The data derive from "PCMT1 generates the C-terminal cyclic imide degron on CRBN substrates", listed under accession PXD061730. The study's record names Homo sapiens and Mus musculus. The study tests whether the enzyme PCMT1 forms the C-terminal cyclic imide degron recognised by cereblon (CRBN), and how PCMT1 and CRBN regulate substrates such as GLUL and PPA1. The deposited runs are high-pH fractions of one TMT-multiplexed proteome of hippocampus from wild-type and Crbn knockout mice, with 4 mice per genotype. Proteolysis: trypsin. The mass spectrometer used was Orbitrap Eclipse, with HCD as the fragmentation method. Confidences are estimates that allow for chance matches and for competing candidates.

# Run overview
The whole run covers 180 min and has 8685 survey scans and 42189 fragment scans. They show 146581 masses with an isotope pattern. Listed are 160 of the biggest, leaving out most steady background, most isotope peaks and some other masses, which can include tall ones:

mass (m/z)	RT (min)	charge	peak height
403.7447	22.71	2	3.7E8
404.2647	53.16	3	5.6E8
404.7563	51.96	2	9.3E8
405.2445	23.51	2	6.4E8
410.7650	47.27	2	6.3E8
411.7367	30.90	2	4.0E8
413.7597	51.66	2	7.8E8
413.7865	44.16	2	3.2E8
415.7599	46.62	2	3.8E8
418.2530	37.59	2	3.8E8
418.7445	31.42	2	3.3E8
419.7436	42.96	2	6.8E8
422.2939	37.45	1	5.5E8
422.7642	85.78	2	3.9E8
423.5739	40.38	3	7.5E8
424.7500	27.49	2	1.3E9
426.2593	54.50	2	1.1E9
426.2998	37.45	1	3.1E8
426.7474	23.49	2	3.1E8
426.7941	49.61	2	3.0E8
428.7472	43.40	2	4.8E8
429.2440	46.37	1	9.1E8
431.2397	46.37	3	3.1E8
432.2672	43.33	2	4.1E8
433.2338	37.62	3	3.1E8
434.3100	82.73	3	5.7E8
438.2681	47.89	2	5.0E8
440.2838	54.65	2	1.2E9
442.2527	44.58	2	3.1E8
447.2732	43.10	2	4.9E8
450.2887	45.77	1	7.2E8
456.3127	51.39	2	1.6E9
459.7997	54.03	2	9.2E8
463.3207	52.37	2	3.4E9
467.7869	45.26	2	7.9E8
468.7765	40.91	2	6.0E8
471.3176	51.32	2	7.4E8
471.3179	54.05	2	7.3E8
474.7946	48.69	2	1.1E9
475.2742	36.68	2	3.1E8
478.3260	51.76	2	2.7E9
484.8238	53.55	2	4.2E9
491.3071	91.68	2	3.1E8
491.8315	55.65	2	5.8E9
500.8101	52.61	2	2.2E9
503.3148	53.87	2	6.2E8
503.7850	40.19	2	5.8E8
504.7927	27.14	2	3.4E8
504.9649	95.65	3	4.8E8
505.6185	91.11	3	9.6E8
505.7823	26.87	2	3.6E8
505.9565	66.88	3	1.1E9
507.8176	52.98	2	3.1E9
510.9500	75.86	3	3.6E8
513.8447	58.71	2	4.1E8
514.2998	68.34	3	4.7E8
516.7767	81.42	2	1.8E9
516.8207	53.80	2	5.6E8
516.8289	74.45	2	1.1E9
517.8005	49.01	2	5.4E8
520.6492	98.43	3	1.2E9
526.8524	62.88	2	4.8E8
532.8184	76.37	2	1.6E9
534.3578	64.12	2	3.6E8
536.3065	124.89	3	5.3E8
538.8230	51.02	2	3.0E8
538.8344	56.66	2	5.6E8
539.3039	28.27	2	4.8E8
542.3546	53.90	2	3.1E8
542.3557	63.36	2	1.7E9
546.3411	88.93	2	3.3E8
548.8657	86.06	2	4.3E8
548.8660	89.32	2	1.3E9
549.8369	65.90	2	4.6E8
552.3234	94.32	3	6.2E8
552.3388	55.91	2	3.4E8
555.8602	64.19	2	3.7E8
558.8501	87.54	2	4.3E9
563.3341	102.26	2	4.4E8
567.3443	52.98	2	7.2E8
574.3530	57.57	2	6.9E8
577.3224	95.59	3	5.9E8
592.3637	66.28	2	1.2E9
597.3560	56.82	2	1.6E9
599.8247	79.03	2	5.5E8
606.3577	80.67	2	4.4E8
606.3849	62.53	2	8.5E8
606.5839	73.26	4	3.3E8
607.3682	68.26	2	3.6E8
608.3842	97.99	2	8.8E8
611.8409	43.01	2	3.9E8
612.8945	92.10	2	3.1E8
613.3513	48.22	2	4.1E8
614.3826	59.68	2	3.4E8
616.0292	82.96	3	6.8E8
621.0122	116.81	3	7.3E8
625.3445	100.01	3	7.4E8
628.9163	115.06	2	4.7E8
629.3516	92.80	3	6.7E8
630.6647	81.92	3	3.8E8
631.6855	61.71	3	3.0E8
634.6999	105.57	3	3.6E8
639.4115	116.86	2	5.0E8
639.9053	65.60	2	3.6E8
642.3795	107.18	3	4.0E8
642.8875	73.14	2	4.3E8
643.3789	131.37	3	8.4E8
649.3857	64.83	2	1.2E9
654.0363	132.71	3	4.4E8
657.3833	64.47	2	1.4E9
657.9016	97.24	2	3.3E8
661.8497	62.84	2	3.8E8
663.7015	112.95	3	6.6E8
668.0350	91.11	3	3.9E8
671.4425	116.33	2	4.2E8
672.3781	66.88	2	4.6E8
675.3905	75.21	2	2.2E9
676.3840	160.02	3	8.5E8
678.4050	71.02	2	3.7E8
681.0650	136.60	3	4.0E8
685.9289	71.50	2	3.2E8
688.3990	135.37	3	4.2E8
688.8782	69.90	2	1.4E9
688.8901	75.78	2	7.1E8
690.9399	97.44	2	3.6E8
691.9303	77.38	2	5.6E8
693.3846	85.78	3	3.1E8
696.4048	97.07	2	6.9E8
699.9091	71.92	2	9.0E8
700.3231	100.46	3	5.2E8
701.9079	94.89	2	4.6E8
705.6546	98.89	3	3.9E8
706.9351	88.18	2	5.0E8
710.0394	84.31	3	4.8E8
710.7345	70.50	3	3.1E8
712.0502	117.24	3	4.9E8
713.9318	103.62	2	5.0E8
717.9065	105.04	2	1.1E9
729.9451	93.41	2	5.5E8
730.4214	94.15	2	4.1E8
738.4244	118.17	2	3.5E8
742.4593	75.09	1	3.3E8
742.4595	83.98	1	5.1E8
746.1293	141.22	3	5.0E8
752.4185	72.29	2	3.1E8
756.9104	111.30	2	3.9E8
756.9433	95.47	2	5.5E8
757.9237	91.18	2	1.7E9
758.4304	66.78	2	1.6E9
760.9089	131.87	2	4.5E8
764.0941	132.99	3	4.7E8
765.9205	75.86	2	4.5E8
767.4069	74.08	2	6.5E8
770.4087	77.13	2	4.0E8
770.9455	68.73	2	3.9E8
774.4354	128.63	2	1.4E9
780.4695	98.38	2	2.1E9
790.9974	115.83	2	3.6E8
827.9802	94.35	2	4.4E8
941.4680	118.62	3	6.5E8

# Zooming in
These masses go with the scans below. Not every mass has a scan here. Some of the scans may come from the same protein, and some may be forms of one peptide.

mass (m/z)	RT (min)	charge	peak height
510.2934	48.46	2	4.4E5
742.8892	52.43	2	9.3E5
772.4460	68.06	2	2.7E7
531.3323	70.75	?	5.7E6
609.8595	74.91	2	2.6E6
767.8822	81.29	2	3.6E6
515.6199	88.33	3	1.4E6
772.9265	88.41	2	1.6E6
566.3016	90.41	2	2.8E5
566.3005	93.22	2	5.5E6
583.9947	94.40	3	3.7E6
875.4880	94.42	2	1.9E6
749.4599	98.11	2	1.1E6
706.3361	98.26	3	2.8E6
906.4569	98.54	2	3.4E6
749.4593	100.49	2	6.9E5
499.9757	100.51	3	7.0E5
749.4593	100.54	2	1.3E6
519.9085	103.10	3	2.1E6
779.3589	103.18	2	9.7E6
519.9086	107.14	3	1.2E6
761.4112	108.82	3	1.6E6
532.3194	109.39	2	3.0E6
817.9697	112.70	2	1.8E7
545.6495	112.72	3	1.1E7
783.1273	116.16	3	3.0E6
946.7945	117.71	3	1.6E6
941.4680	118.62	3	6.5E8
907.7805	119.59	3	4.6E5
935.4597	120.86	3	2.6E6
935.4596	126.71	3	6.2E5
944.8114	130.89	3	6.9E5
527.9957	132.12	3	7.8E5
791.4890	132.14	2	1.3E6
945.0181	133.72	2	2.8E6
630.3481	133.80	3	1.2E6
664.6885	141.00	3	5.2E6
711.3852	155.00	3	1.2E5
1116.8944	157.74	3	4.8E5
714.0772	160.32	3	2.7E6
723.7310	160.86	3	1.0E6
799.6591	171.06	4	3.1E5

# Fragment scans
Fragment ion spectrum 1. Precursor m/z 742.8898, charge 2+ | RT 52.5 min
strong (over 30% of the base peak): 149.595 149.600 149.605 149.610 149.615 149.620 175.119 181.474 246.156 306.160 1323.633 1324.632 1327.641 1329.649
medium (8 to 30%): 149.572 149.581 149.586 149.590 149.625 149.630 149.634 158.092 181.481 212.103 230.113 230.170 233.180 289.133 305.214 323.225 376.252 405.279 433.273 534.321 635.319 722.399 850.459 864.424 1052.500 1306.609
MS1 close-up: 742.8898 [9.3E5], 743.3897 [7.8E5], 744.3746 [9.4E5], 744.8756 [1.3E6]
Top hit: (tmtpro)-QTSTQTVEMR (confidence 0.99)
Source protein: KN motif and ankyrin repeat domains 1 (Kank1, E9Q238)
Assigned peaks: 158.092 (y1-NH3), 175.119 (y1), 289.133 (y2-NH3), 305.214 (tag ion), 306.160 (y2), 405.279 (a1), 433.273 (b1), 534.321 (b2), 635.319 (y5), 722.399 (b4), 850.459 (b5), 864.424 (y7), 1052.500 (y9)

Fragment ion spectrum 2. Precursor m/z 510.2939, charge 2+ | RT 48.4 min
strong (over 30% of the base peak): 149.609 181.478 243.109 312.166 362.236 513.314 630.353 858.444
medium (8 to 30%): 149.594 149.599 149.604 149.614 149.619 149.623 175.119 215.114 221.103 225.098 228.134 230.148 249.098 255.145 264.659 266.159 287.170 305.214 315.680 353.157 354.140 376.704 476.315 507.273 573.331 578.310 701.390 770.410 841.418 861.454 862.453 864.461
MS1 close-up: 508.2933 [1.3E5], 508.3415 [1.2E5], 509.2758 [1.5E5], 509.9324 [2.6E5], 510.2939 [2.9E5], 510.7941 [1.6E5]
Top hit: (tmtpro)-SDAIGPR (confidence 0.90)
Source protein: Protein FRG1 (Frg1, P97376)
Assigned peaks: 175.119 (y1), 255.145 (y2-NH3), 305.214 (tag ion), 312.166 (y3-NH3), 507.273 (b2), 513.314 (y5), 578.310 (b3)

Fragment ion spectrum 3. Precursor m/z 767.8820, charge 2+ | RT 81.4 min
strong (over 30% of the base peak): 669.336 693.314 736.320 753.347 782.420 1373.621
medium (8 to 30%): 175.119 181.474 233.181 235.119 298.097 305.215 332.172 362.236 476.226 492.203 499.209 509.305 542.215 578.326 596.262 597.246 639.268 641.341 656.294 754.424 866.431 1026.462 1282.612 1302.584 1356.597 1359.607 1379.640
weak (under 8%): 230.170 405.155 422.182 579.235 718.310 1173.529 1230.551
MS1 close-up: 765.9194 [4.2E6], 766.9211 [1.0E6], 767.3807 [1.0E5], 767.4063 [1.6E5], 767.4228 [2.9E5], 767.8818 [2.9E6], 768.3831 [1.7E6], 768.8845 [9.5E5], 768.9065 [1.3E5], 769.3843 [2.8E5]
Top hit: (tmtpro)-GFC(cam)LPPHC(cam)SR (confidence 0.99)
Source protein: Creatine kinase B-type (Ckb, Q04447)
Assigned peaks: 175.119 (y1), 235.119 (int(PH)), 298.097 (int(HC(cam))), 305.215 (tag ion), 332.172 (int(PPH)), 362.236 (b1), 405.155 (y3-NH3), 422.182 (y3), 492.203 (int(PPHC(cam))), 509.305 (b2), 542.215 (y4-NH3), 579.235 (int(PPHC(cam)S)), 639.268 (y5-NH3), 641.341 (a3), 656.294 (y5), 669.336 (b3), 736.320 (y6-NH3), 753.347 (y6), 754.424 (a4), 782.420 (b4), 866.431 (y7), 1026.462 (y8), 1173.529 (y9)

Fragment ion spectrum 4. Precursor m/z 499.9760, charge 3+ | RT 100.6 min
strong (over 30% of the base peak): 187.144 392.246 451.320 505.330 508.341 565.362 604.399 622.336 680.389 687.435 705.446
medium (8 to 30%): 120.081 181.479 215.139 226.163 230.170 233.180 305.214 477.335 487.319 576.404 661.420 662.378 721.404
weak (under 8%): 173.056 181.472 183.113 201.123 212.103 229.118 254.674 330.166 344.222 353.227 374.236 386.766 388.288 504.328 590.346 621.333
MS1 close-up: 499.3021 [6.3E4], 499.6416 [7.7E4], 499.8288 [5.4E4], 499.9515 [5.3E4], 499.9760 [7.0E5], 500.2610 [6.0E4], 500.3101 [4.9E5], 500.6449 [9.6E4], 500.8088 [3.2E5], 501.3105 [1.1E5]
Top hit: (tmtpro)-SLVTLDGGK(tmtpro) (confidence 0.85); else (tmtpro)-SIVTLDGGK(tmtpro) (confidence 0.15)
I/L variants: identical fragment masses.
Source protein: Fatty acid-binding protein, heart (Fabp3, P11404)
Assigned peaks, assuming the first: 173.056 (int(DG)), 183.113 (int(VT-H2O)), 187.144 (int(TL-CO)), 201.123 (int(VT)), 215.139 (int(TL)), 226.163 (y1++), 229.118 (int(LD)), 254.674 (y2++), 305.214 (tag ion), 330.166 (int(TLD)), 392.246 (b1), 451.320 (y1), 477.335 (a2), 487.319 (b2-H2O), 505.330 (b2), 508.341 (y2), 565.362 (y3), 576.404 (a3), 604.399 (b3), 662.378 (y4-H2O), 680.389 (y4), 687.435 (b4-H2O), 705.446 (b4)

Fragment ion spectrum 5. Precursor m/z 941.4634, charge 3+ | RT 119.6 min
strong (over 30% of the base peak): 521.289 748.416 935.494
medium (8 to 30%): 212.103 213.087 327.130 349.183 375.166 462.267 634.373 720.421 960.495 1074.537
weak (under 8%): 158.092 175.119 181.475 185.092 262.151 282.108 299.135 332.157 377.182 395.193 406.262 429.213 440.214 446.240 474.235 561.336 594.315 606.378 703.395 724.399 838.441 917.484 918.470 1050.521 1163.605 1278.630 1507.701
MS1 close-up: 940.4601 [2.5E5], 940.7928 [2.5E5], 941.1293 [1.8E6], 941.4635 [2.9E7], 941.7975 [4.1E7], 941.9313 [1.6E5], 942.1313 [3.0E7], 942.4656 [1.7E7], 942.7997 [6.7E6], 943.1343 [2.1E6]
Top hit: (tmtpro)-TDLNPDNLQGGDDLDPNYVLSSR (confidence 0.99)
Source protein: Creatine kinase B-type (Ckb, Q04447)
Assigned peaks: 158.092 (y1-NH3), 175.119 (y1), 185.092 (int(PD-CO)), 212.103 (int(NP)), 213.087 (int(PD)), 262.151 (y2), 327.130 (int(NPD)), 332.157 (y3-NH3), 349.183 (y3), 375.166 (int(PNY)), 377.182 (int(NYV)), 406.262 (b1), 440.214 (int(DLNP)), 462.267 (y4), 474.235 (int(PNYV)), 521.289 (b2), 561.336 (y5), 606.378 (a3), 634.373 (b3), 720.421 (a4), 724.399 (y6), 748.416 (b4), 838.441 (y7), 917.484 (y8-H2O), 918.470 (y8-NH3), 935.494 (y8), 960.495 (b6), 1050.521 (y9), 1074.537 (b7), 1163.605 (y10), 1278.630 (y11), 1507.701 (y14)

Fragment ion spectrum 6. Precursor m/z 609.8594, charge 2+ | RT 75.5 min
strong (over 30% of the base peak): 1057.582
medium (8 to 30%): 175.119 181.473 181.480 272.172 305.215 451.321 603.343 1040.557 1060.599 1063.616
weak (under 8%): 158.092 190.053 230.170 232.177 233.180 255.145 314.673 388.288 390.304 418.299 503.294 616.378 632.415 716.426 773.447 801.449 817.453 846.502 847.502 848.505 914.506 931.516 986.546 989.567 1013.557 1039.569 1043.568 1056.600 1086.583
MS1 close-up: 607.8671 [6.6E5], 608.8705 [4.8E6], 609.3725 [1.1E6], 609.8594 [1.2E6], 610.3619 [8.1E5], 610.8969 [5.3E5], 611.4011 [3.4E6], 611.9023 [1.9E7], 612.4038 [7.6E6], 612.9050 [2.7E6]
Top hit: (tmtpro)-PSNLGTGLR (confidence 0.99)
Source protein: Creatine kinase B-type (Ckb, Q04447) (or a close relative)
Assigned peaks: 158.092 (y1-NH3), 175.119 (y1), 305.215 (tag ion), 503.294 (y5), 603.343 (b3), 616.378 (y6), 716.426 (b4), 773.447 (b5), 817.453 (y8), 931.516 (b7)

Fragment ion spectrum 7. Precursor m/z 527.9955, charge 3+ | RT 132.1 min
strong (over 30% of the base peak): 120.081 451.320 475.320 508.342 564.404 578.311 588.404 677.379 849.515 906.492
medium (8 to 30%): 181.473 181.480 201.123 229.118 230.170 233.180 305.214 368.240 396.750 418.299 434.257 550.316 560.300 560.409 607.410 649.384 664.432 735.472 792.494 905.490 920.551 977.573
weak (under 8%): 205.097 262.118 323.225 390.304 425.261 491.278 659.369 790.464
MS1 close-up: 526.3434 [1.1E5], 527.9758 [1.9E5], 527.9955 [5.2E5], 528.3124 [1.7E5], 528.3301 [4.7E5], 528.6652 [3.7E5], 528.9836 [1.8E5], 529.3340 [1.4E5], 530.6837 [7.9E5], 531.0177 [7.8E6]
Top hit: (tmtpro)-EGSVLDILK(tmtpro) (confidence 0.99)
Source protein: Nuclear pore complex protein Nup153 (Nup153, E9Q3G8)
Assigned peaks: 305.214 (tag ion), 434.257 (b1), 451.320 (y1), 491.278 (b2), 550.316 (a3), 560.300 (b3-H2O), 564.404 (y2), 578.311 (b3), 649.384 (a4), 659.369 (b4-H2O), 677.379 (b4), 790.464 (b5), 905.490 (b6)

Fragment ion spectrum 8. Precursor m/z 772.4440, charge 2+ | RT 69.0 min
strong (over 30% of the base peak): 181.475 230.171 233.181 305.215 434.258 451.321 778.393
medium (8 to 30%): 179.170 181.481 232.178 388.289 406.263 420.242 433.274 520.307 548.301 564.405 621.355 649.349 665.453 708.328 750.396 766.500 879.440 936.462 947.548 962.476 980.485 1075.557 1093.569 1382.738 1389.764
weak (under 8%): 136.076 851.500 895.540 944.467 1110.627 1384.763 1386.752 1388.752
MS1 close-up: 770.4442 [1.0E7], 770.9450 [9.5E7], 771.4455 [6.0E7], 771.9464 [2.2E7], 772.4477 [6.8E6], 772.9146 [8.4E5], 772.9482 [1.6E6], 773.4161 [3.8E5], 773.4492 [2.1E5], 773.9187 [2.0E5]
Top hit: (tmtpro)-ENTQ(deam)TTIK(tmtpro) (confidence 0.99)
Source protein: Heterogeneous nuclear ribonucleoprotein K (Hnrnpk, P61979)
Assigned peaks: 305.215 (tag ion), 406.263 (a1), 434.258 (b1), 451.321 (y1), 520.307 (a2), 548.301 (b2), 564.405 (y2), 621.355 (a3), 649.349 (b3), 665.453 (y3), 750.396 (a4), 766.500 (y4), 778.393 (b4), 879.440 (b5), 895.540 (y5), 962.476 (b6-H2O), 980.485 (b6), 1075.557 (b7-H2O), 1093.569 (b7), 1110.627 (y7)

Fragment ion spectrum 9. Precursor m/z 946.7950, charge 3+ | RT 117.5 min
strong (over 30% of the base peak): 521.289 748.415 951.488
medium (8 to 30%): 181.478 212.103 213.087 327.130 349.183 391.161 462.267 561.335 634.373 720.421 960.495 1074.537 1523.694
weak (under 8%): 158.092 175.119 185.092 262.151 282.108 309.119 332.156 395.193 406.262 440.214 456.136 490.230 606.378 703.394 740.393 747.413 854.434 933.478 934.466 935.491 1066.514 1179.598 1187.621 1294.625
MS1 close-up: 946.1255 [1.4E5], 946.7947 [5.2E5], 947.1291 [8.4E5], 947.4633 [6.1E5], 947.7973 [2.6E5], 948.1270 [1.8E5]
Top hit: none found

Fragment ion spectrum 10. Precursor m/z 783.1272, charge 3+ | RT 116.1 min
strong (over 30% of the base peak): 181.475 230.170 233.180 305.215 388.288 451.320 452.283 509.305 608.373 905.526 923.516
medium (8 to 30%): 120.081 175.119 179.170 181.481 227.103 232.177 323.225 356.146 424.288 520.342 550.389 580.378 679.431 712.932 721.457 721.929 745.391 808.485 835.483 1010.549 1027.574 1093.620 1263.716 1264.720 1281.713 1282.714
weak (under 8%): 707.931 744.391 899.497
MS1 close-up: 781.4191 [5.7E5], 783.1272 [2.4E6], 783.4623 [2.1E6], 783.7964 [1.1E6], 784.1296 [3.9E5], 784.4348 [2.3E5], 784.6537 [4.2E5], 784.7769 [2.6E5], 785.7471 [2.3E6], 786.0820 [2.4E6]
Top hit: (tmtpro)-FGVLSDSK(tmtpro)PEEVK(tmtpro) (confidence 0.99)
Source protein: Nuclear pore complex protein Nup153 (Nup153, E9Q3G8)
Assigned peaks: 120.081 (imm. F), 227.103 (int(PE)), 305.215 (tag ion), 356.146 (int(PEE)), 424.288 (a1), 451.320 (y1), 452.283 (b1), 509.305 (b2), 520.342 (int(SK(tmtpro))), 550.389 (y2), 580.378 (a3), 608.373 (b3), 679.431 (y3), 712.932 (y7++), 721.457 (b4), 721.929 (b8++), 808.485 (b5), 899.497 (b11++), 905.526 (y5), 923.516 (b6), 1010.549 (b7)

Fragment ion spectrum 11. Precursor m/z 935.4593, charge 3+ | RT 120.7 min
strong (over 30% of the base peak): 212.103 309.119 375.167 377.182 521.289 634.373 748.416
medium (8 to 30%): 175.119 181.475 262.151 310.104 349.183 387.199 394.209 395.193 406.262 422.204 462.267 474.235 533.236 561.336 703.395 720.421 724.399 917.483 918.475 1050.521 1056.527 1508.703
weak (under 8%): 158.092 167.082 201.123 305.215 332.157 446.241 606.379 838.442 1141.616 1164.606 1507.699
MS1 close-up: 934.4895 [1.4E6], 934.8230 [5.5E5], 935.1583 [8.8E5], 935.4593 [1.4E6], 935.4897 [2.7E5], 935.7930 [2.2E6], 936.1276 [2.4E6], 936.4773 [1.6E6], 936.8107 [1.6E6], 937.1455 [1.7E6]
Relative to scan 5, this peptide measures about 18.01 Da lighter. The peaks in common include scan 5's y2, y3, y4, y5, y6, y7, y9 and y14. Moved by the same mass: that scan's b7 to 1056.527.
Top hit: (tmtpro)-TDLNPD(-h2o)NLQGGDDLDPNYVLSSR (confidence 0.85); else none of these (confidence 0.15)
Source protein: Creatine kinase B-type (Ckb, Q04447)
Assigned peaks: 158.092 (y1-NH3), 175.119 (y1), 201.123 (int(LS)), 212.103 (int(NP)), 262.151 (y2), 305.215 (tag ion), 309.119 (int(NPD(-h2o))), 332.157 (y3-NH3), 349.183 (y3), 375.167 (int(PNY)), 377.182 (int(NYV)), 406.262 (b1), 422.204 (int(LNPD(-h2o))), 462.267 (y4), 474.235 (int(PNYV)), 521.289 (b2), 561.336 (y5), 606.379 (a3), 634.373 (b3), 720.421 (a4), 724.399 (y6), 748.416 (b4), 838.442 (y7), 917.483 (y8-H2O), 918.475 (y8-NH3), 1050.521 (y9), 1056.527 (b7), 1507.699 (y14), 1508.703 (y14 iso1)

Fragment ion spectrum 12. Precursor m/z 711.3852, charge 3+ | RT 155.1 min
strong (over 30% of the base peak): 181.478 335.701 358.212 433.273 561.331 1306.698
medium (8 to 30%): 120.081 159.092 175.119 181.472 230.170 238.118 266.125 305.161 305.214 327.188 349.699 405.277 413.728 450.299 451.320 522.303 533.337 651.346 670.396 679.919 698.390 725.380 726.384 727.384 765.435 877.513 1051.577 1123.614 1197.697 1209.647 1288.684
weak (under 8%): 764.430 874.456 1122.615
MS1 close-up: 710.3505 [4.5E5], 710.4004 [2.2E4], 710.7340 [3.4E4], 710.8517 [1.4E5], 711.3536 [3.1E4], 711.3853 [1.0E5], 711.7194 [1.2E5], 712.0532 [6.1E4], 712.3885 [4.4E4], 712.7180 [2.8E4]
Top hit: (tmtpro)-QQHQPSASSILESLFR (confidence 0.99)
Source protein: Ubiquitin carboxyl-terminal hydrolase 24 (Usp24, B1AY13)
Assigned peaks: 120.081 (imm. F), 175.119 (y1), 266.125 (int(QH)), 305.161 (y2-NH3), 305.214 (tag ion), 349.699 (b3++), 405.277 (a1), 413.728 (b4++), 433.273 (b1), 522.303 (y4), 533.337 (a2), 561.331 (b2), 651.346 (y5), 670.396 (a3), 698.390 (b3), 764.430 (y6), 877.513 (y7), 1051.577 (y9), 1122.615 (y10), 1123.614 (y10 iso1), 1209.647 (y11), 1288.684 (y12-H2O), 1306.698 (y12)

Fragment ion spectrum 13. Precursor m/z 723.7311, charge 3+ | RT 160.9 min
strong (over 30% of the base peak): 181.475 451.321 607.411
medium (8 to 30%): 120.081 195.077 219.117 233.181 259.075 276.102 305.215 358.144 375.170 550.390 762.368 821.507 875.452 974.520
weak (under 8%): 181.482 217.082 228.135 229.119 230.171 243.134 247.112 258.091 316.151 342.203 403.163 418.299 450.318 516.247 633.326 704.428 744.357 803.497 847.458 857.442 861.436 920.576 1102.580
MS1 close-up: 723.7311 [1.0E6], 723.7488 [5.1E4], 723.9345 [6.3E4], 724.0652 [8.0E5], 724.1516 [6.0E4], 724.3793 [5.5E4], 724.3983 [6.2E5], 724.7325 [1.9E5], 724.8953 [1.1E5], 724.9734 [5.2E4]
Top hit: LGFSEVELVQM(ox)VVDGVK(tmtpro) (confidence 0.99)
Source protein: Creatine kinase B-type (Ckb, Q04447)
Assigned peaks: 120.081 (imm. F), 217.082 (int(SE)), 219.117 (int(M(ox)V-CO)), 228.135 (int(VQ)), 229.119 (int(EV)), 243.134 (int(EL)), 247.112 (int(M(ox)V)), 276.102 (int(QM(ox))), 305.215 (tag ion), 316.151 (int(SEV)), 342.203 (int(VEL)), 375.170 (int(VQM(ox))), 451.321 (y1), 516.247 (b5-H2O), 550.390 (y2), 607.411 (y3), 633.326 (b6), 704.428 (y4-H2O), 744.357 (b7-H2O), 762.368 (b7), 803.497 (y5-H2O), 821.507 (y5), 847.458 (a8), 857.442 (b8-H2O), 875.452 (b8), 920.576 (y6), 974.520 (b9), 1102.580 (b10)

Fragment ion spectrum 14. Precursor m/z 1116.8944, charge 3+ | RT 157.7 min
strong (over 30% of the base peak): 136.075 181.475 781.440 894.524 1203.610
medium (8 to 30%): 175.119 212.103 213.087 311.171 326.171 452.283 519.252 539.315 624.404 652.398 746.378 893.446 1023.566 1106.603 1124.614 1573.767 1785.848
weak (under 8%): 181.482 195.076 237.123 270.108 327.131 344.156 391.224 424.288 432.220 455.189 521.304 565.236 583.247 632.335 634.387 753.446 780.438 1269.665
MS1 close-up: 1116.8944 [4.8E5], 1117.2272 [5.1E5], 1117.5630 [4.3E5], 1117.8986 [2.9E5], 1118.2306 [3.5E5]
Top hit: (tmtpro)-FSIEIETYYLPDGGQQPNVFNLSGAER (confidence 0.99)
Source protein: Membrane-associated phosphatidylinositol transfer protein 1 (Pitpnm1, O35954)
Assigned peaks: 136.075 (imm. Y), 175.119 (y1), 212.103 (int(PN)), 213.087 (int(PD)), 270.108 (int(PDG)), 311.171 (int(PNV)), 326.171 (int(LPD)), 327.131 (int(YY)), 424.288 (a1), 432.220 (y4), 452.283 (b1), 455.189 (int(PDGGQ)), 519.252 (y5), 521.304 (b2-H2O), 539.315 (b2), 583.247 (int(PDGGQQ)), 624.404 (a3), 632.335 (y6), 634.387 (b3-H2O), 652.398 (b3), 746.378 (y7), 753.446 (a4), 781.440 (b4), 893.446 (y8), 894.524 (b5), 1023.566 (b6), 1106.603 (b7-H2O), 1124.614 (b7), 1203.610 (y11), 1269.665 (b8-H2O), 1573.767 (y15), 1785.848 (y17)

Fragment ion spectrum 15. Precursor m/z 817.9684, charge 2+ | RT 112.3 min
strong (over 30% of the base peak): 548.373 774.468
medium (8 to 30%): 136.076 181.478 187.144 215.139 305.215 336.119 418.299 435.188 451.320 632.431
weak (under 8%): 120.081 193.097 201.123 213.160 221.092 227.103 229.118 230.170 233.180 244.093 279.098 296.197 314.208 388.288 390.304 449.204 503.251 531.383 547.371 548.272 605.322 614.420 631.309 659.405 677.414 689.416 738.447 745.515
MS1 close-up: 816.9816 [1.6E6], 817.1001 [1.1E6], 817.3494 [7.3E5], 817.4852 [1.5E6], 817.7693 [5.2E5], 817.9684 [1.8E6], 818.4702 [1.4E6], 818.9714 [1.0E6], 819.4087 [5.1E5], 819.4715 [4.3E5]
Top hit: (tmtpro)-IITITGTQDQIQ (confidence 0.85); else none of these (confidence 0.15)
Source protein: Heterogeneous nuclear ribonucleoprotein K (Hnrnpk, P61979)
Assigned peaks: 305.215 (tag ion), 390.304 (a1), 418.299 (b1), 503.251 (y4), 531.383 (b2), 614.420 (b3-H2O), 631.309 (y5), 632.431 (b3), 745.515 (b4)

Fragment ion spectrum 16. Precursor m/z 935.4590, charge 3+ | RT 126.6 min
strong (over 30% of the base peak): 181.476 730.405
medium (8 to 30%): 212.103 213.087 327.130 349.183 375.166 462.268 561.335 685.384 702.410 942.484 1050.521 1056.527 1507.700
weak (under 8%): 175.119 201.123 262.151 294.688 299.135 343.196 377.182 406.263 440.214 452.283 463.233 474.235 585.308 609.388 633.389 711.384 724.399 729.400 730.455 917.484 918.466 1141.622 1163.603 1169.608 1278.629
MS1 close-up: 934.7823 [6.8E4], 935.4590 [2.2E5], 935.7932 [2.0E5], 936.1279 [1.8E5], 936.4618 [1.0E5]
Same precursor as scan 11, but 6 min later. A modification may sit on another residue here, which would move the fragments between the two sites. The peaks in common include scan 11's y1, y2, y3, y4, y5, y6, y9 and y14.
Top hit: (tmtpro)-TD(-h2o)LNPDNLQGGDDLDPNYVLSSR (confidence 0.80); else (tmtpro)-T(-h2o)DLNPDNLQGGDDLDPNYVLSSR (confidence 0.05); else none of these (confidence 0.15)
Same sequence; the site is what is uncertain.
Source protein: Creatine kinase B-type (Ckb, Q04447)
Assigned peaks, assuming the first: 175.119 (y1), 201.123 (int(LS)), 212.103 (int(NP)), 213.087 (int(PD)), 262.151 (y2), 327.130 (int(NPD)), 349.183 (y3), 375.166 (int(PNY)), 377.182 (int(NYV)), 406.263 (b1), 440.214 (int(LNPD)), 462.268 (y4), 474.235 (int(PNYV)), 561.335 (y5), 702.410 (a4), 724.399 (y6), 730.405 (b4), 917.484 (y8-H2O), 918.466 (y8-NH3), 942.484 (b6), 1050.521 (y9), 1056.527 (b7), 1141.622 (a8), 1163.603 (y10), 1169.608 (b8), 1278.629 (y11), 1507.700 (y14)

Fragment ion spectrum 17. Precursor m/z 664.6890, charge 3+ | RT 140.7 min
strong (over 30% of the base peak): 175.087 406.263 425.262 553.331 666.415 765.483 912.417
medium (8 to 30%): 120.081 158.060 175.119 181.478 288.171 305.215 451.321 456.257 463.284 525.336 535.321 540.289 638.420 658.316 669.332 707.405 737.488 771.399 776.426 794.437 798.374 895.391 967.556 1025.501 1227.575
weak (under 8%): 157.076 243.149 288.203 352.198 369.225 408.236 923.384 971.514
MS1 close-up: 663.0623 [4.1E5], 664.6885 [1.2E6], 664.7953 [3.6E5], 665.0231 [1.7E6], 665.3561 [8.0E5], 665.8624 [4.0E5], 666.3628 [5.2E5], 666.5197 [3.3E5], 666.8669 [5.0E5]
Top hit: (tmtpro)-TFLVW(ox)INEEDHLR (confidence 0.90)
Source protein: Creatine kinase B-type (Ckb, Q04447)
Assigned peaks: 120.081 (imm. F), 175.119 (y1), 288.203 (y2), 305.215 (tag ion), 406.263 (b1), 408.236 (y3-NH3), 425.262 (y3), 525.336 (a2), 535.321 (b2-H2O), 540.289 (y4), 553.331 (b2), 638.420 (a3), 666.415 (b3), 669.332 (y5), 737.488 (a4), 765.483 (b4), 798.374 (y6), 895.391 (y7-NH3), 912.417 (y7), 967.556 (b5), 1025.501 (y8), 1227.575 (y9)

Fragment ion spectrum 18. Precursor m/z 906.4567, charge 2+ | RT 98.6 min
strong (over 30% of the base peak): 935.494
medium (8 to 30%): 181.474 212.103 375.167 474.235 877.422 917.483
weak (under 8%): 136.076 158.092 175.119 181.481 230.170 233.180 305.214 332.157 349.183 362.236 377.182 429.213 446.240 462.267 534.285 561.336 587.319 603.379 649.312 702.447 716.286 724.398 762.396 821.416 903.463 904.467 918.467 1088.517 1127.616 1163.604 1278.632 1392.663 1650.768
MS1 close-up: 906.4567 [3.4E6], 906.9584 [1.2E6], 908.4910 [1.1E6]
Compared with scan 5, this peptide measures about 1010.47 Da lighter. The peaks in common include that scan's y1, y3, y4, y5, y6, y8, y10 and y11.
Top hit: (tmtpro)-GGDDLDPNYVLSSR (confidence 0.99)
Source protein: Creatine kinase B-type (Ckb, Q04447) (or a close relative)
Assigned peaks: 136.076 (imm. Y), 158.092 (y1-NH3), 175.119 (y1), 212.103 (int(PN)), 305.214 (tag ion), 332.157 (y3-NH3), 349.183 (y3), 362.236 (b1), 375.167 (int(PNY)), 377.182 (int(NYV)), 462.267 (y4), 474.235 (int(PNYV)), 534.285 (b3), 561.336 (y5), 587.319 (int(PNYVL)), 649.312 (b4), 724.398 (y6), 762.396 (b5), 821.416 (y7-NH3), 877.422 (b6), 917.483 (y8-H2O), 918.467 (y8-NH3), 935.494 (y8), 1088.517 (b8), 1163.604 (y10), 1278.632 (y11)

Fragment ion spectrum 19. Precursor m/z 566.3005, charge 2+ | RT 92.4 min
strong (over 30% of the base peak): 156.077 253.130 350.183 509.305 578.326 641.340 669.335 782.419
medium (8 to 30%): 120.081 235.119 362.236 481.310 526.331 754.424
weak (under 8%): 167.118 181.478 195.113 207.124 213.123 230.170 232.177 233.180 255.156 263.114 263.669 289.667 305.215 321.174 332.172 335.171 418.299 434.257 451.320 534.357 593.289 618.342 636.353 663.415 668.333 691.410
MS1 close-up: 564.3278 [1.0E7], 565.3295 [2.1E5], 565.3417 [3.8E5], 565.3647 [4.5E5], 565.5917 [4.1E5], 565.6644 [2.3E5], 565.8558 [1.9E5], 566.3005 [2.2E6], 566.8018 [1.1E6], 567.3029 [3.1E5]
Relative to scan 3, the neutral mass is about 403.16 Da lighter. Recurring here: scan 3's b1, b2, b3 and b4. Moved by the same mass: scan 3's y5 to 253.130 (y2 here), y6 to 350.183 (y3 here).
Top hit: (tmtpro)-GFC(cam)LPPH (confidence 0.99)
Source protein: Creatine kinase B-type (Ckb, Q04447)
Assigned peaks: 120.081 (imm. F), 156.077 (y1), 167.118 (int(PP-CO)), 195.113 (int(PP)), 235.119 (y2-H2O), 253.130 (y2), 305.215 (tag ion), 332.172 (y3-H2O), 350.183 (y3), 362.236 (b1), 481.310 (a2), 509.305 (b2), 641.340 (a3), 669.335 (b3), 754.424 (a4), 782.419 (b4)

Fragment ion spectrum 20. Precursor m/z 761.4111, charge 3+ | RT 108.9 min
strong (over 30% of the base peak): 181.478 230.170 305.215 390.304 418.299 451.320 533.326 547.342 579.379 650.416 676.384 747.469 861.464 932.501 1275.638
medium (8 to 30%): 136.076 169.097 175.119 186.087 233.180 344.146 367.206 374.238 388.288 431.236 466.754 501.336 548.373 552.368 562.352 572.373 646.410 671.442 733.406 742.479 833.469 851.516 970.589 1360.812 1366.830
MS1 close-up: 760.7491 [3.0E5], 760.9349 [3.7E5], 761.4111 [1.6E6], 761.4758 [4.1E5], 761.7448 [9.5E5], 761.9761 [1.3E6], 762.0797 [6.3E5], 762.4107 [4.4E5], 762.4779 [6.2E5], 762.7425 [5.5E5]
Top hit: (tmtpro)-LEQ(deam)GQAIDDLM(ox)PAQK(tmtpro) (confidence 0.99)
Source protein: Creatine kinase B-type (Ckb, Q04447)
Assigned peaks: 169.097 (int(PA)), 186.087 (int(GQ)), 305.215 (tag ion), 344.146 (int(IDD)), 374.238 (y4++), 390.304 (a1), 418.299 (b1), 451.320 (y1), 547.342 (b2), 562.352 (y2-NH3), 579.379 (y2), 650.416 (y3), 676.384 (b3), 733.406 (b4), 747.469 (y4), 833.469 (a5), 861.464 (b5), 932.501 (b6), 1275.638 (b9)

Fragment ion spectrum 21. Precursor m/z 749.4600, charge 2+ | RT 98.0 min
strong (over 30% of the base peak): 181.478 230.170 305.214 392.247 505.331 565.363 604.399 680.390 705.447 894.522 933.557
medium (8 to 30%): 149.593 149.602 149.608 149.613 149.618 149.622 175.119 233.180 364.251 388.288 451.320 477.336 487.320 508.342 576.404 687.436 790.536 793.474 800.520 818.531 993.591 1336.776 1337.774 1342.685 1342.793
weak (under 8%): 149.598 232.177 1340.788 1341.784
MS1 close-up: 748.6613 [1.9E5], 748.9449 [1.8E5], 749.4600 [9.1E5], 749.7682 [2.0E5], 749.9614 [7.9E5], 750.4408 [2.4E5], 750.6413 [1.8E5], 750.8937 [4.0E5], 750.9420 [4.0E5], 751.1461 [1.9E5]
The same neutral mass as scan 4, at another charge, but 3 min earlier. Recurring here: that scan's b1, b2, b3, b4, y1, y2, y3 and y4.
Top hit: (tmtpro)-SLVTLDGGK(tmtpro) (confidence 0.85); else (tmtpro)-SIVTLDGGK(tmtpro) (confidence 0.15)
I/L variants: identical fragment masses.
Source protein: Fatty acid-binding protein, heart (Fabp3, P11404)
Assigned peaks, assuming the first: 305.214 (tag ion), 364.251 (a1), 392.247 (b1), 451.320 (y1), 477.336 (a2), 487.320 (b2-H2O), 505.331 (b2), 508.342 (y2), 565.363 (y3), 576.404 (a3), 604.399 (b3), 680.390 (y4), 687.436 (b4-H2O), 705.447 (b4), 790.536 (a5), 793.474 (y5), 800.520 (b5-H2O), 818.531 (b5), 894.522 (y6), 933.557 (b6), 993.591 (y7)

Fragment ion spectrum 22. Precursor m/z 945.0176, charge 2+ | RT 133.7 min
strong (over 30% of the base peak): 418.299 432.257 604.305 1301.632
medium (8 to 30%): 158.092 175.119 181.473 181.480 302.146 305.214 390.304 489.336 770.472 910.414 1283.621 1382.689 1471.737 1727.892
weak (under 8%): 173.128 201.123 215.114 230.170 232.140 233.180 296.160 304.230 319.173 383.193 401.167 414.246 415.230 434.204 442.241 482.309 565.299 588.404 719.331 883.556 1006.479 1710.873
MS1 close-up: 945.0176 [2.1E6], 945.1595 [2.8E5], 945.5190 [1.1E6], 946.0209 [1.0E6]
Top hit: (tmtpro)-LAVE(-h2o)ALSSLDGDLSGR (confidence 0.90)
Source protein: Creatine kinase B-type (Ckb, Q04447)
Assigned peaks: 158.092 (y1-NH3), 173.128 (int(LS-CO)), 175.119 (y1), 201.123 (int(LS)), 215.114 (y2-NH3), 232.140 (y2), 296.160 (int(E(-h2o)AL)), 302.146 (y3-NH3), 305.214 (tag ion), 319.173 (y3), 383.193 (int(E(-h2o)ALS)), 390.304 (a1), 401.167 (int(LDGD)), 414.246 (y4-H2O), 415.230 (y4-NH3), 418.299 (b1), 432.257 (y4), 489.336 (b2), 588.404 (b3), 604.305 (y6), 719.331 (y7), 770.472 (b5), 883.556 (b6), 1006.479 (y10), 1283.621 (y13-H2O), 1301.632 (y13), 1382.689 (y14-H2O), 1471.737 (y15)

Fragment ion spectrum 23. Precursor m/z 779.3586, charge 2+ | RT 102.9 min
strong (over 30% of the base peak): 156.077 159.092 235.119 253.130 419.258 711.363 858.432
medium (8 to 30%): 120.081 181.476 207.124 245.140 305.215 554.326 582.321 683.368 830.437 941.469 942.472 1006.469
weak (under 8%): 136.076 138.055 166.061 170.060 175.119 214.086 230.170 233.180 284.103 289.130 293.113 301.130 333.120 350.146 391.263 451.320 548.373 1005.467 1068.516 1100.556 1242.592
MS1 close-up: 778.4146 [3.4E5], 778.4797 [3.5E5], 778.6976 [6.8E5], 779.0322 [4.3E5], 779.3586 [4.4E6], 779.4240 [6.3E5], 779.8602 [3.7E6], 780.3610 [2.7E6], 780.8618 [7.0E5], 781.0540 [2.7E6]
Top hit: (tmtpro)-NYEFM(ox)WNPH (confidence 0.99)
Source protein: Creatine kinase B-type (Ckb, Q04447)
Assigned peaks: 120.081 (imm. F), 136.076 (imm. Y), 156.077 (y1), 159.092 (imm. W), 235.119 (y2-H2O), 253.130 (y2), 293.113 (int(YE)), 301.130 (int(WN)), 305.215 (tag ion), 350.146 (y3-NH3), 391.263 (a1), 419.258 (b1), 554.326 (a2), 582.321 (b2), 683.368 (a3), 711.363 (b3), 830.437 (a4), 858.432 (b4), 941.469 (b5-CH4SO), 1005.467 (b5)

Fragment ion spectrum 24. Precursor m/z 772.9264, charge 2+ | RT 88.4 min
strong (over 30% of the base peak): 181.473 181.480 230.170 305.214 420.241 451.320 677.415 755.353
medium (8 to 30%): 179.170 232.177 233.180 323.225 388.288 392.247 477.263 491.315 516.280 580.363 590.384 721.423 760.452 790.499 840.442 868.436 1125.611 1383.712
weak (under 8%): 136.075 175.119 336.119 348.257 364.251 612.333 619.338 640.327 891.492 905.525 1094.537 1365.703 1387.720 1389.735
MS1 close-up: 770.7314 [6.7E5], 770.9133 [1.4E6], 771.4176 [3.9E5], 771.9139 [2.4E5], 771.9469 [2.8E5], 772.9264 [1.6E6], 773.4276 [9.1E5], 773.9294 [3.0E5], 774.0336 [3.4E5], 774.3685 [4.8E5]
Top hit: (tmtpro)-N(deam)GYDLPEK(tmtpro) (confidence 0.99)
Source protein: RalBP1-associated Eps domain-containing protein 1 (Reps1, O54916)
Assigned peaks: 136.075 (imm. Y), 305.214 (tag ion), 336.119 (int(GYD)), 392.247 (a1), 420.241 (b1), 451.320 (y1), 477.263 (b2), 580.363 (y2), 612.333 (a3), 640.327 (b3), 677.415 (y3), 755.353 (b4), 790.499 (y4), 840.442 (a5), 868.436 (b5), 905.525 (y5), 1094.537 (b7), 1125.611 (y7)

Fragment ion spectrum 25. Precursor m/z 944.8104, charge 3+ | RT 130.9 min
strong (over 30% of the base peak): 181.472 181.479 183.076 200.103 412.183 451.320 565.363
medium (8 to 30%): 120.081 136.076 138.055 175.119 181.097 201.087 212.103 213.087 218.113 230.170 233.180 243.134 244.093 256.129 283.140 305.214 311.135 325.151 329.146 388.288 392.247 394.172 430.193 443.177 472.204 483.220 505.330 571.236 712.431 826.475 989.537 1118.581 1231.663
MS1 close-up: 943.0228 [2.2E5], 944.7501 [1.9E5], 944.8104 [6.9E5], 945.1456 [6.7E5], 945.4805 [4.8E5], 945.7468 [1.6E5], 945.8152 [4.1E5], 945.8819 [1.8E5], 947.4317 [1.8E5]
Top hit: no reliable match

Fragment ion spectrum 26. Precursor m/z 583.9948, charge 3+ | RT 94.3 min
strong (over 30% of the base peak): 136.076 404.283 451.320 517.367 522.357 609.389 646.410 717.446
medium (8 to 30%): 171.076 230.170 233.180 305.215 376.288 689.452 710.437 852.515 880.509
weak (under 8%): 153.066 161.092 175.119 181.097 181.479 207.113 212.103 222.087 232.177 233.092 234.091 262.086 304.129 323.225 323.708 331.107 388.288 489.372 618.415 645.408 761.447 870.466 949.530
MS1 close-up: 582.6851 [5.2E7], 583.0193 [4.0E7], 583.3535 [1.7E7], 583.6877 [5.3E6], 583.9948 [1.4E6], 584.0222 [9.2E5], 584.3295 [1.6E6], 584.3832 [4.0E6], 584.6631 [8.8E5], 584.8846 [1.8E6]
Top hit: (tmtpro)-VIEAYC(cam)TSAK(tmtpro) (confidence 0.99)
Source protein: Rho guanine nucleotide exchange factor 7 (Arhgef7, Q9ES28)
Assigned peaks: 136.076 (imm. Y), 234.091 (int(C(cam)T-CO)), 262.086 (int(C(cam)T)), 305.215 (tag ion), 376.288 (a1), 404.283 (b1), 451.320 (y1), 489.372 (a2), 517.367 (b2), 522.357 (y2), 609.389 (y3), 618.415 (a3), 646.410 (b3), 689.452 (a4), 710.437 (y4), 717.446 (b4), 852.515 (a5), 870.466 (y5), 880.509 (b5)

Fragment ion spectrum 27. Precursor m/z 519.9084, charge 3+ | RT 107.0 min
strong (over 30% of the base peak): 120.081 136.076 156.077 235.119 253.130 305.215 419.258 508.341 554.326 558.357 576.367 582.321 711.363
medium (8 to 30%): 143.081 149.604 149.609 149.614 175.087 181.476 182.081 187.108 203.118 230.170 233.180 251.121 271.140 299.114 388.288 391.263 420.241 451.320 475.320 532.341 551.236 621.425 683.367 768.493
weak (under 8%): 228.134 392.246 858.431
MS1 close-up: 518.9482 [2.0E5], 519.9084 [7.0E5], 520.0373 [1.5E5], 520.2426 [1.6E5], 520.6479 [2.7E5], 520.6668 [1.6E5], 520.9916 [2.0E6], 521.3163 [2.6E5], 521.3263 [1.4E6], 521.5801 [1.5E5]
Same neutral mass as scan 23, in a different charge state, but 4 min later. Shared peaks include that scan's b1, b2, b3, b4, y1 and y2.
Top hit: (tmtpro)-NYEFM(ox)WNPH (confidence 0.75); else (tmtpro)-NYEFMW(ox)NPH (confidence 0.25)
Same sequence; the site is what is uncertain.
Source protein: Creatine kinase B-type (Ckb, Q04447)
Assigned peaks, assuming the first: 120.081 (imm. F), 136.076 (imm. Y), 156.077 (y1), 235.119 (y2-H2O), 253.130 (y2), 305.215 (tag ion), 391.263 (a1), 419.258 (b1), 554.326 (a2), 582.321 (b2), 683.367 (a3), 711.363 (b3), 858.431 (b4)

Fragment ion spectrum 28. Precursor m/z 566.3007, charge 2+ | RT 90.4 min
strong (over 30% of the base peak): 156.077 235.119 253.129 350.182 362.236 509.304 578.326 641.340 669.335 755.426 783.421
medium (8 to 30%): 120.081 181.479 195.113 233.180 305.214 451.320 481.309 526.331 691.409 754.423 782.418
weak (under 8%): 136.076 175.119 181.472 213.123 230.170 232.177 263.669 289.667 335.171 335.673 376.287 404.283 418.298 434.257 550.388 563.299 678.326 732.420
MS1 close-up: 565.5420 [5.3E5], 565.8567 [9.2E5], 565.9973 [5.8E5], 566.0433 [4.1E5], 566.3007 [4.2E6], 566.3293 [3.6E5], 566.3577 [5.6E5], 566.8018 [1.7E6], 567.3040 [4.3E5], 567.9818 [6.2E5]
The same precursor as scan 19, but 2 min earlier. The peaks in common include scan 19's b1, b2, b3, b4, y1, y2 and y3.
Top hit: (tmtpro)-GFC(cam)LPPH (confidence 0.99)
Source protein: Creatine kinase B-type (Ckb, Q04447)
Assigned peaks: 120.081 (imm. F), 156.077 (y1), 195.113 (int(PP)), 235.119 (y2-H2O), 253.129 (y2), 305.214 (tag ion), 350.182 (y3), 362.236 (b1), 481.309 (a2), 509.304 (b2), 641.340 (a3), 669.335 (b3), 754.423 (a4), 782.418 (b4)

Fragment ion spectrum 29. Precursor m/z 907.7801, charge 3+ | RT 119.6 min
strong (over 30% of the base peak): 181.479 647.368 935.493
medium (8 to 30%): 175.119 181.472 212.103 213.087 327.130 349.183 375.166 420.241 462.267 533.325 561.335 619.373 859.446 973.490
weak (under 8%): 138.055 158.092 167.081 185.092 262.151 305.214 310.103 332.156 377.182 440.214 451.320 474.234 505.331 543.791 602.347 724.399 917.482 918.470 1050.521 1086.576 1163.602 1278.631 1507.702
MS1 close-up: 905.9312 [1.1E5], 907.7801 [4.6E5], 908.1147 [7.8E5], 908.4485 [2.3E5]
Against scan 5, this peptide measures about 101.05 Da lighter. Recurring here: scan 5's y4, y5, y6, y8, y9, y10, y11 and y14. Moved by the same mass: that scan's b2 to 420.241 (b1 here), b3 to 533.325 (b2 here), b4 to 647.368 (b3 here), b6 to 859.446 (b5 here), b7 to 973.490 (b6 here).
Top hit: (tmtpro)-DLNPDNLQGGDDLDPNYVLSSR (confidence 0.99)
Source protein: Creatine kinase B-type (Ckb, Q04447)
Assigned peaks: 158.092 (y1-NH3), 175.119 (y1), 185.092 (int(PD-CO)), 212.103 (int(NP)), 213.087 (int(PD)), 262.151 (y2), 305.214 (tag ion), 327.130 (int(NPD)), 332.156 (y3-NH3), 349.183 (y3), 375.166 (int(PNY)), 377.182 (int(NYV)), 420.241 (b1), 440.214 (int(LNPD)), 462.267 (y4), 474.234 (int(PNYV)), 505.331 (a2), 533.325 (b2), 561.335 (y5), 619.373 (a3), 647.368 (b3), 724.399 (y6), 859.446 (b5), 917.482 (y8-H2O), 918.470 (y8-NH3), 935.493 (y8), 973.490 (b6), 1050.521 (y9), 1086.576 (b7), 1163.602 (y10), 1278.631 (y11), 1507.702 (y14)

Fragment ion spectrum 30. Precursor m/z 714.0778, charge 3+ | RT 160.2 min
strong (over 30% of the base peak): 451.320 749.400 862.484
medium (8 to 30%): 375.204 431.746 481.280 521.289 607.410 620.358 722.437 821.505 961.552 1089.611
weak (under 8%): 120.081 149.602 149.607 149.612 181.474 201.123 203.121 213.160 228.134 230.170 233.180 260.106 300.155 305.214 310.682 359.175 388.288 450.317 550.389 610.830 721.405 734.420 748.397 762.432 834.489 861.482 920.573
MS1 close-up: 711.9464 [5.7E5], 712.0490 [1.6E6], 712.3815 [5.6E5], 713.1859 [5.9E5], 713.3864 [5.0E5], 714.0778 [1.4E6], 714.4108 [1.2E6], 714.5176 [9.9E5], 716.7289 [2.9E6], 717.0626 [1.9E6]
Relative to scan 13, the neutral mass is about 28.96 Da lighter. Recurring here: that scan's y1, y2, y3, y5 and y6.
Top hit: (tmtpro)-SEVELVQMVVDGVK(tmtpro) (confidence 0.99)
Source protein: Creatine kinase B-type (Ckb, Q04447)
Assigned peaks: 213.160 (int(LV)), 228.134 (int(VQ)), 260.106 (int(QM)), 305.214 (tag ion), 359.175 (int(VQM)), 451.320 (y1), 521.289 (b2), 550.389 (y2), 607.410 (y3), 620.358 (b3), 721.405 (a4), 722.437 (y4), 749.400 (b4), 821.505 (y5), 834.489 (a5), 862.484 (b5), 920.573 (y6), 961.552 (b6), 1089.611 (b7)

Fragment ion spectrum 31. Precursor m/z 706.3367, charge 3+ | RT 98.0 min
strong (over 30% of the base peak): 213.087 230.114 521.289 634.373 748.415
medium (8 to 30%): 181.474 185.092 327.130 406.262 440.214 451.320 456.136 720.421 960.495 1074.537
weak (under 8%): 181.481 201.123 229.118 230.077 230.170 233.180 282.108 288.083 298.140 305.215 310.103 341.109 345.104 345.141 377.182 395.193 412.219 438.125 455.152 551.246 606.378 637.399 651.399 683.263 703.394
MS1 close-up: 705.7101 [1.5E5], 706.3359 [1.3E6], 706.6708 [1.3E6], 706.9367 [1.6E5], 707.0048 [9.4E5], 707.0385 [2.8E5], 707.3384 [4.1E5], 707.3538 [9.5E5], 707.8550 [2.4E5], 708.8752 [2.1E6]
Relative to scan 5, this peptide measures about 705.38 Da lighter. Recurring here: scan 5's b1, b2, b3, b4, b6 and b7. Shifted by that mass: that scan's y8 to 230.114 (y2 here), y9 to 345.141 (y3 here).
Top hit: (tmtpro)-TDLNPDNLQGGDDLDPN (confidence 0.99)
Source protein: Creatine kinase B-type (Ckb, Q04447)
Assigned peaks: 201.123 (int(DL-CO)), 213.087 (y2-NH3), 229.118 (int(DL)), 230.077 (int(DN)), 230.114 (y2), 288.083 (int(GDD)), 305.215 (tag ion), 327.130 (y3-H2O), 345.104 (int(GGDD)), 345.141 (y3), 406.262 (b1), 440.214 (y4-H2O), 521.289 (b2), 606.378 (a3), 634.373 (b3), 720.421 (a4), 748.415 (b4), 960.495 (b6), 1074.537 (b7)

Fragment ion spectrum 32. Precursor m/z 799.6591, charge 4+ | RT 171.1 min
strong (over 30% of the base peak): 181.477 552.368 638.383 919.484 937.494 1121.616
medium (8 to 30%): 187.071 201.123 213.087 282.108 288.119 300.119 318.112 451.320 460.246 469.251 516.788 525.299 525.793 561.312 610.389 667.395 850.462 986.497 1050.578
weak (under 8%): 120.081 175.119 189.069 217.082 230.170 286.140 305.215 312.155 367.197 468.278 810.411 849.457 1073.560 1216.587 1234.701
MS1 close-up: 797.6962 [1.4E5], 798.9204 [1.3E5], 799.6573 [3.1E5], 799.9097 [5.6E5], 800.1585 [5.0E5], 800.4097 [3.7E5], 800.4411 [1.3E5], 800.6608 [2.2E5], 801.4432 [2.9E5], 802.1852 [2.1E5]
Top hit: (tmtpro)-YGLPDSLAILSEMGEVTEGMMDTK(tmtpro) (confidence 0.99)
Source protein: PAT complex subunit CCDC47 (Ccdc47, Q9D024)
Assigned peaks: 187.071 (int(GE)), 189.069 (int(MG)), 201.123 (int(SL)), 213.087 (int(PD)), 217.082 (int(SE)), 282.108 (int(PDS-H2O)), 286.140 (int(GEV)), 288.119 (int(TEG)), 300.119 (int(PDS)), 305.215 (tag ion), 318.112 (int(EMG)), 451.320 (y1), 468.278 (b1), 525.299 (b2), 552.368 (y2), 610.389 (a3), 638.383 (b3), 667.395 (y3), 850.462 (b5), 919.484 (b6-H2O), 937.494 (b6), 986.497 (y6), 1050.578 (b7), 1121.616 (b8), 1216.587 (y8), 1234.701 (b9)

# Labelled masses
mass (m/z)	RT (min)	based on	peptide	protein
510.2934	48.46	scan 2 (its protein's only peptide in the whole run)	(tmtpro)-SDAIGPR	Frg1 (rests on one peptide)
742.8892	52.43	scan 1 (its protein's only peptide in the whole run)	(tmtpro)-QTSTQTVEMR	Kank1 (rests on one peptide)
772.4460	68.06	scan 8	(tmtpro)-ENTQ(deam)TTIK(tmtpro)	Hnrnpk
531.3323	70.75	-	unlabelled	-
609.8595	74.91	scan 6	(tmtpro)-PSNLGTGLR	Ckb (or a close relative)
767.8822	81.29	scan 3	(tmtpro)-GFC(cam)LPPHC(cam)SR	Ckb
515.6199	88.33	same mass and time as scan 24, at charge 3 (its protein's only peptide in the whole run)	(tmtpro)-N(deam)GYDLPEK(tmtpro)	Reps1 (rests on one peptide)
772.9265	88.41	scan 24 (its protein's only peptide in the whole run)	(tmtpro)-N(deam)GYDLPEK(tmtpro)	Reps1 (rests on one peptide)
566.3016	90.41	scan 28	(tmtpro)-GFC(cam)LPPH	Ckb
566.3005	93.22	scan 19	(tmtpro)-GFC(cam)LPPH	Ckb
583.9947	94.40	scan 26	(tmtpro)-VIEAYC(cam)TSAK(tmtpro)	Arhgef7
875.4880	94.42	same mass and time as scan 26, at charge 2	(tmtpro)-VIEAYC(cam)TSAK(tmtpro)	Arhgef7
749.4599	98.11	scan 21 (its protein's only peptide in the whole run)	(tmtpro)-SLVTLDGGK(tmtpro)	Fabp3 (rests on one peptide)
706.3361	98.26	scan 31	(tmtpro)-TDLNPDNLQGGDDLDPN	Ckb
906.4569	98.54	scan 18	(tmtpro)-GGDDLDPNYVLSSR	Ckb (or a close relative)
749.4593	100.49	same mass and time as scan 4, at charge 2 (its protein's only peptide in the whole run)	(tmtpro)-SLVTLDGGK(tmtpro)	Fabp3 (rests on one peptide)
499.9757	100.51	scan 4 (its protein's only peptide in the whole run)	(tmtpro)-SLVTLDGGK(tmtpro)	Fabp3 (rests on one peptide)
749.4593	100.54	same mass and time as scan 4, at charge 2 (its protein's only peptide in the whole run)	(tmtpro)-SLVTLDGGK(tmtpro)	Fabp3 (rests on one peptide)
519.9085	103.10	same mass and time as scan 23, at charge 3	(tmtpro)-NYEFM(ox)WNPH	Ckb
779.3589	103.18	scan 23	(tmtpro)-NYEFM(ox)WNPH	Ckb
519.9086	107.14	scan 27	(tmtpro)-NYEFM(ox)WNPH (site uncertain)	Ckb
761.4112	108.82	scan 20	(tmtpro)-LEQ(deam)GQAIDDLM(ox)PAQK(tmtpro)	Ckb
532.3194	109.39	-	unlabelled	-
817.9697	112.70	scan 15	(tmtpro)-IITITGTQDQIQ	Hnrnpk
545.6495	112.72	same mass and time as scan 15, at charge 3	(tmtpro)-IITITGTQDQIQ	Hnrnpk
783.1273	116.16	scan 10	(tmtpro)-FGVLSDSK(tmtpro)PEEVK(tmtpro)	Nup153
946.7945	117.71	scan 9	unlabelled	-
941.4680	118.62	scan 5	(tmtpro)-TDLNPDNLQGGDDLDPNYVLSSR	Ckb
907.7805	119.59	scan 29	(tmtpro)-DLNPDNLQGGDDLDPNYVLSSR	Ckb
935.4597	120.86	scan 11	(tmtpro)-TDLNPD(-h2o)NLQGGDDLDPNYVLSSR	Ckb
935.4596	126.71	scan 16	(tmtpro)-TD(-h2o)LNPDNLQGGDDLDPNYVLSSR (site uncertain)	Ckb
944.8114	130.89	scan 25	unlabelled	-
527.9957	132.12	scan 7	(tmtpro)-EGSVLDILK(tmtpro)	Nup153
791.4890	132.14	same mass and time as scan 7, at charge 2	(tmtpro)-EGSVLDILK(tmtpro)	Nup153
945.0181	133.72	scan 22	(tmtpro)-LAVE(-h2o)ALSSLDGDLSGR	Ckb
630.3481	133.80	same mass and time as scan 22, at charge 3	(tmtpro)-LAVE(-h2o)ALSSLDGDLSGR	Ckb
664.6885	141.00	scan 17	(tmtpro)-TFLVW(ox)INEEDHLR	Ckb
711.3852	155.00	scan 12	(tmtpro)-QQHQPSASSILESLFR	Usp24
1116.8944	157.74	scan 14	(tmtpro)-FSIEIETYYLPDGGQQPNVFNLSGAER	Pitpnm1
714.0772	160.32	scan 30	(tmtpro)-SEVELVQMVVDGVK(tmtpro)	Ckb
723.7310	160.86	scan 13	LGFSEVELVQM(ox)VVDGVK(tmtpro)	Ckb
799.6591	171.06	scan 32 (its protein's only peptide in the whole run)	(tmtpro)-YGLPDSLAILSEMGEVTEGMMDTK(tmtpro)	Ccdc47 (rests on one peptide)

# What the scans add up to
- Scans 3, 5, 6, 11, 13, 16, 17, 18, 19, 20, 22, 23, 27, 28, 29, 30 and 31: 13 peptides of Creatine kinase B-type (Ckb, Q04447). These scans cover residues 108-130, 139-148, 157-172, 224-236, 268-276, 284-292, 342-358 and 367-381 of its 381 residues. 2 of the peptides could also come from a close relative.
- Scans 7 and 10: 2 peptides of Nuclear pore complex protein Nup153 (Nup153, E9Q3G8). These scans cover residues 601-609 and 950-962 of its 1462 residues.
- Scans 8 and 15: 2 peptides of Heterogeneous nuclear ribonucleoprotein K (Hnrnpk, P61979). These scans cover residues 172-179 and 434-445 of its 463 residues.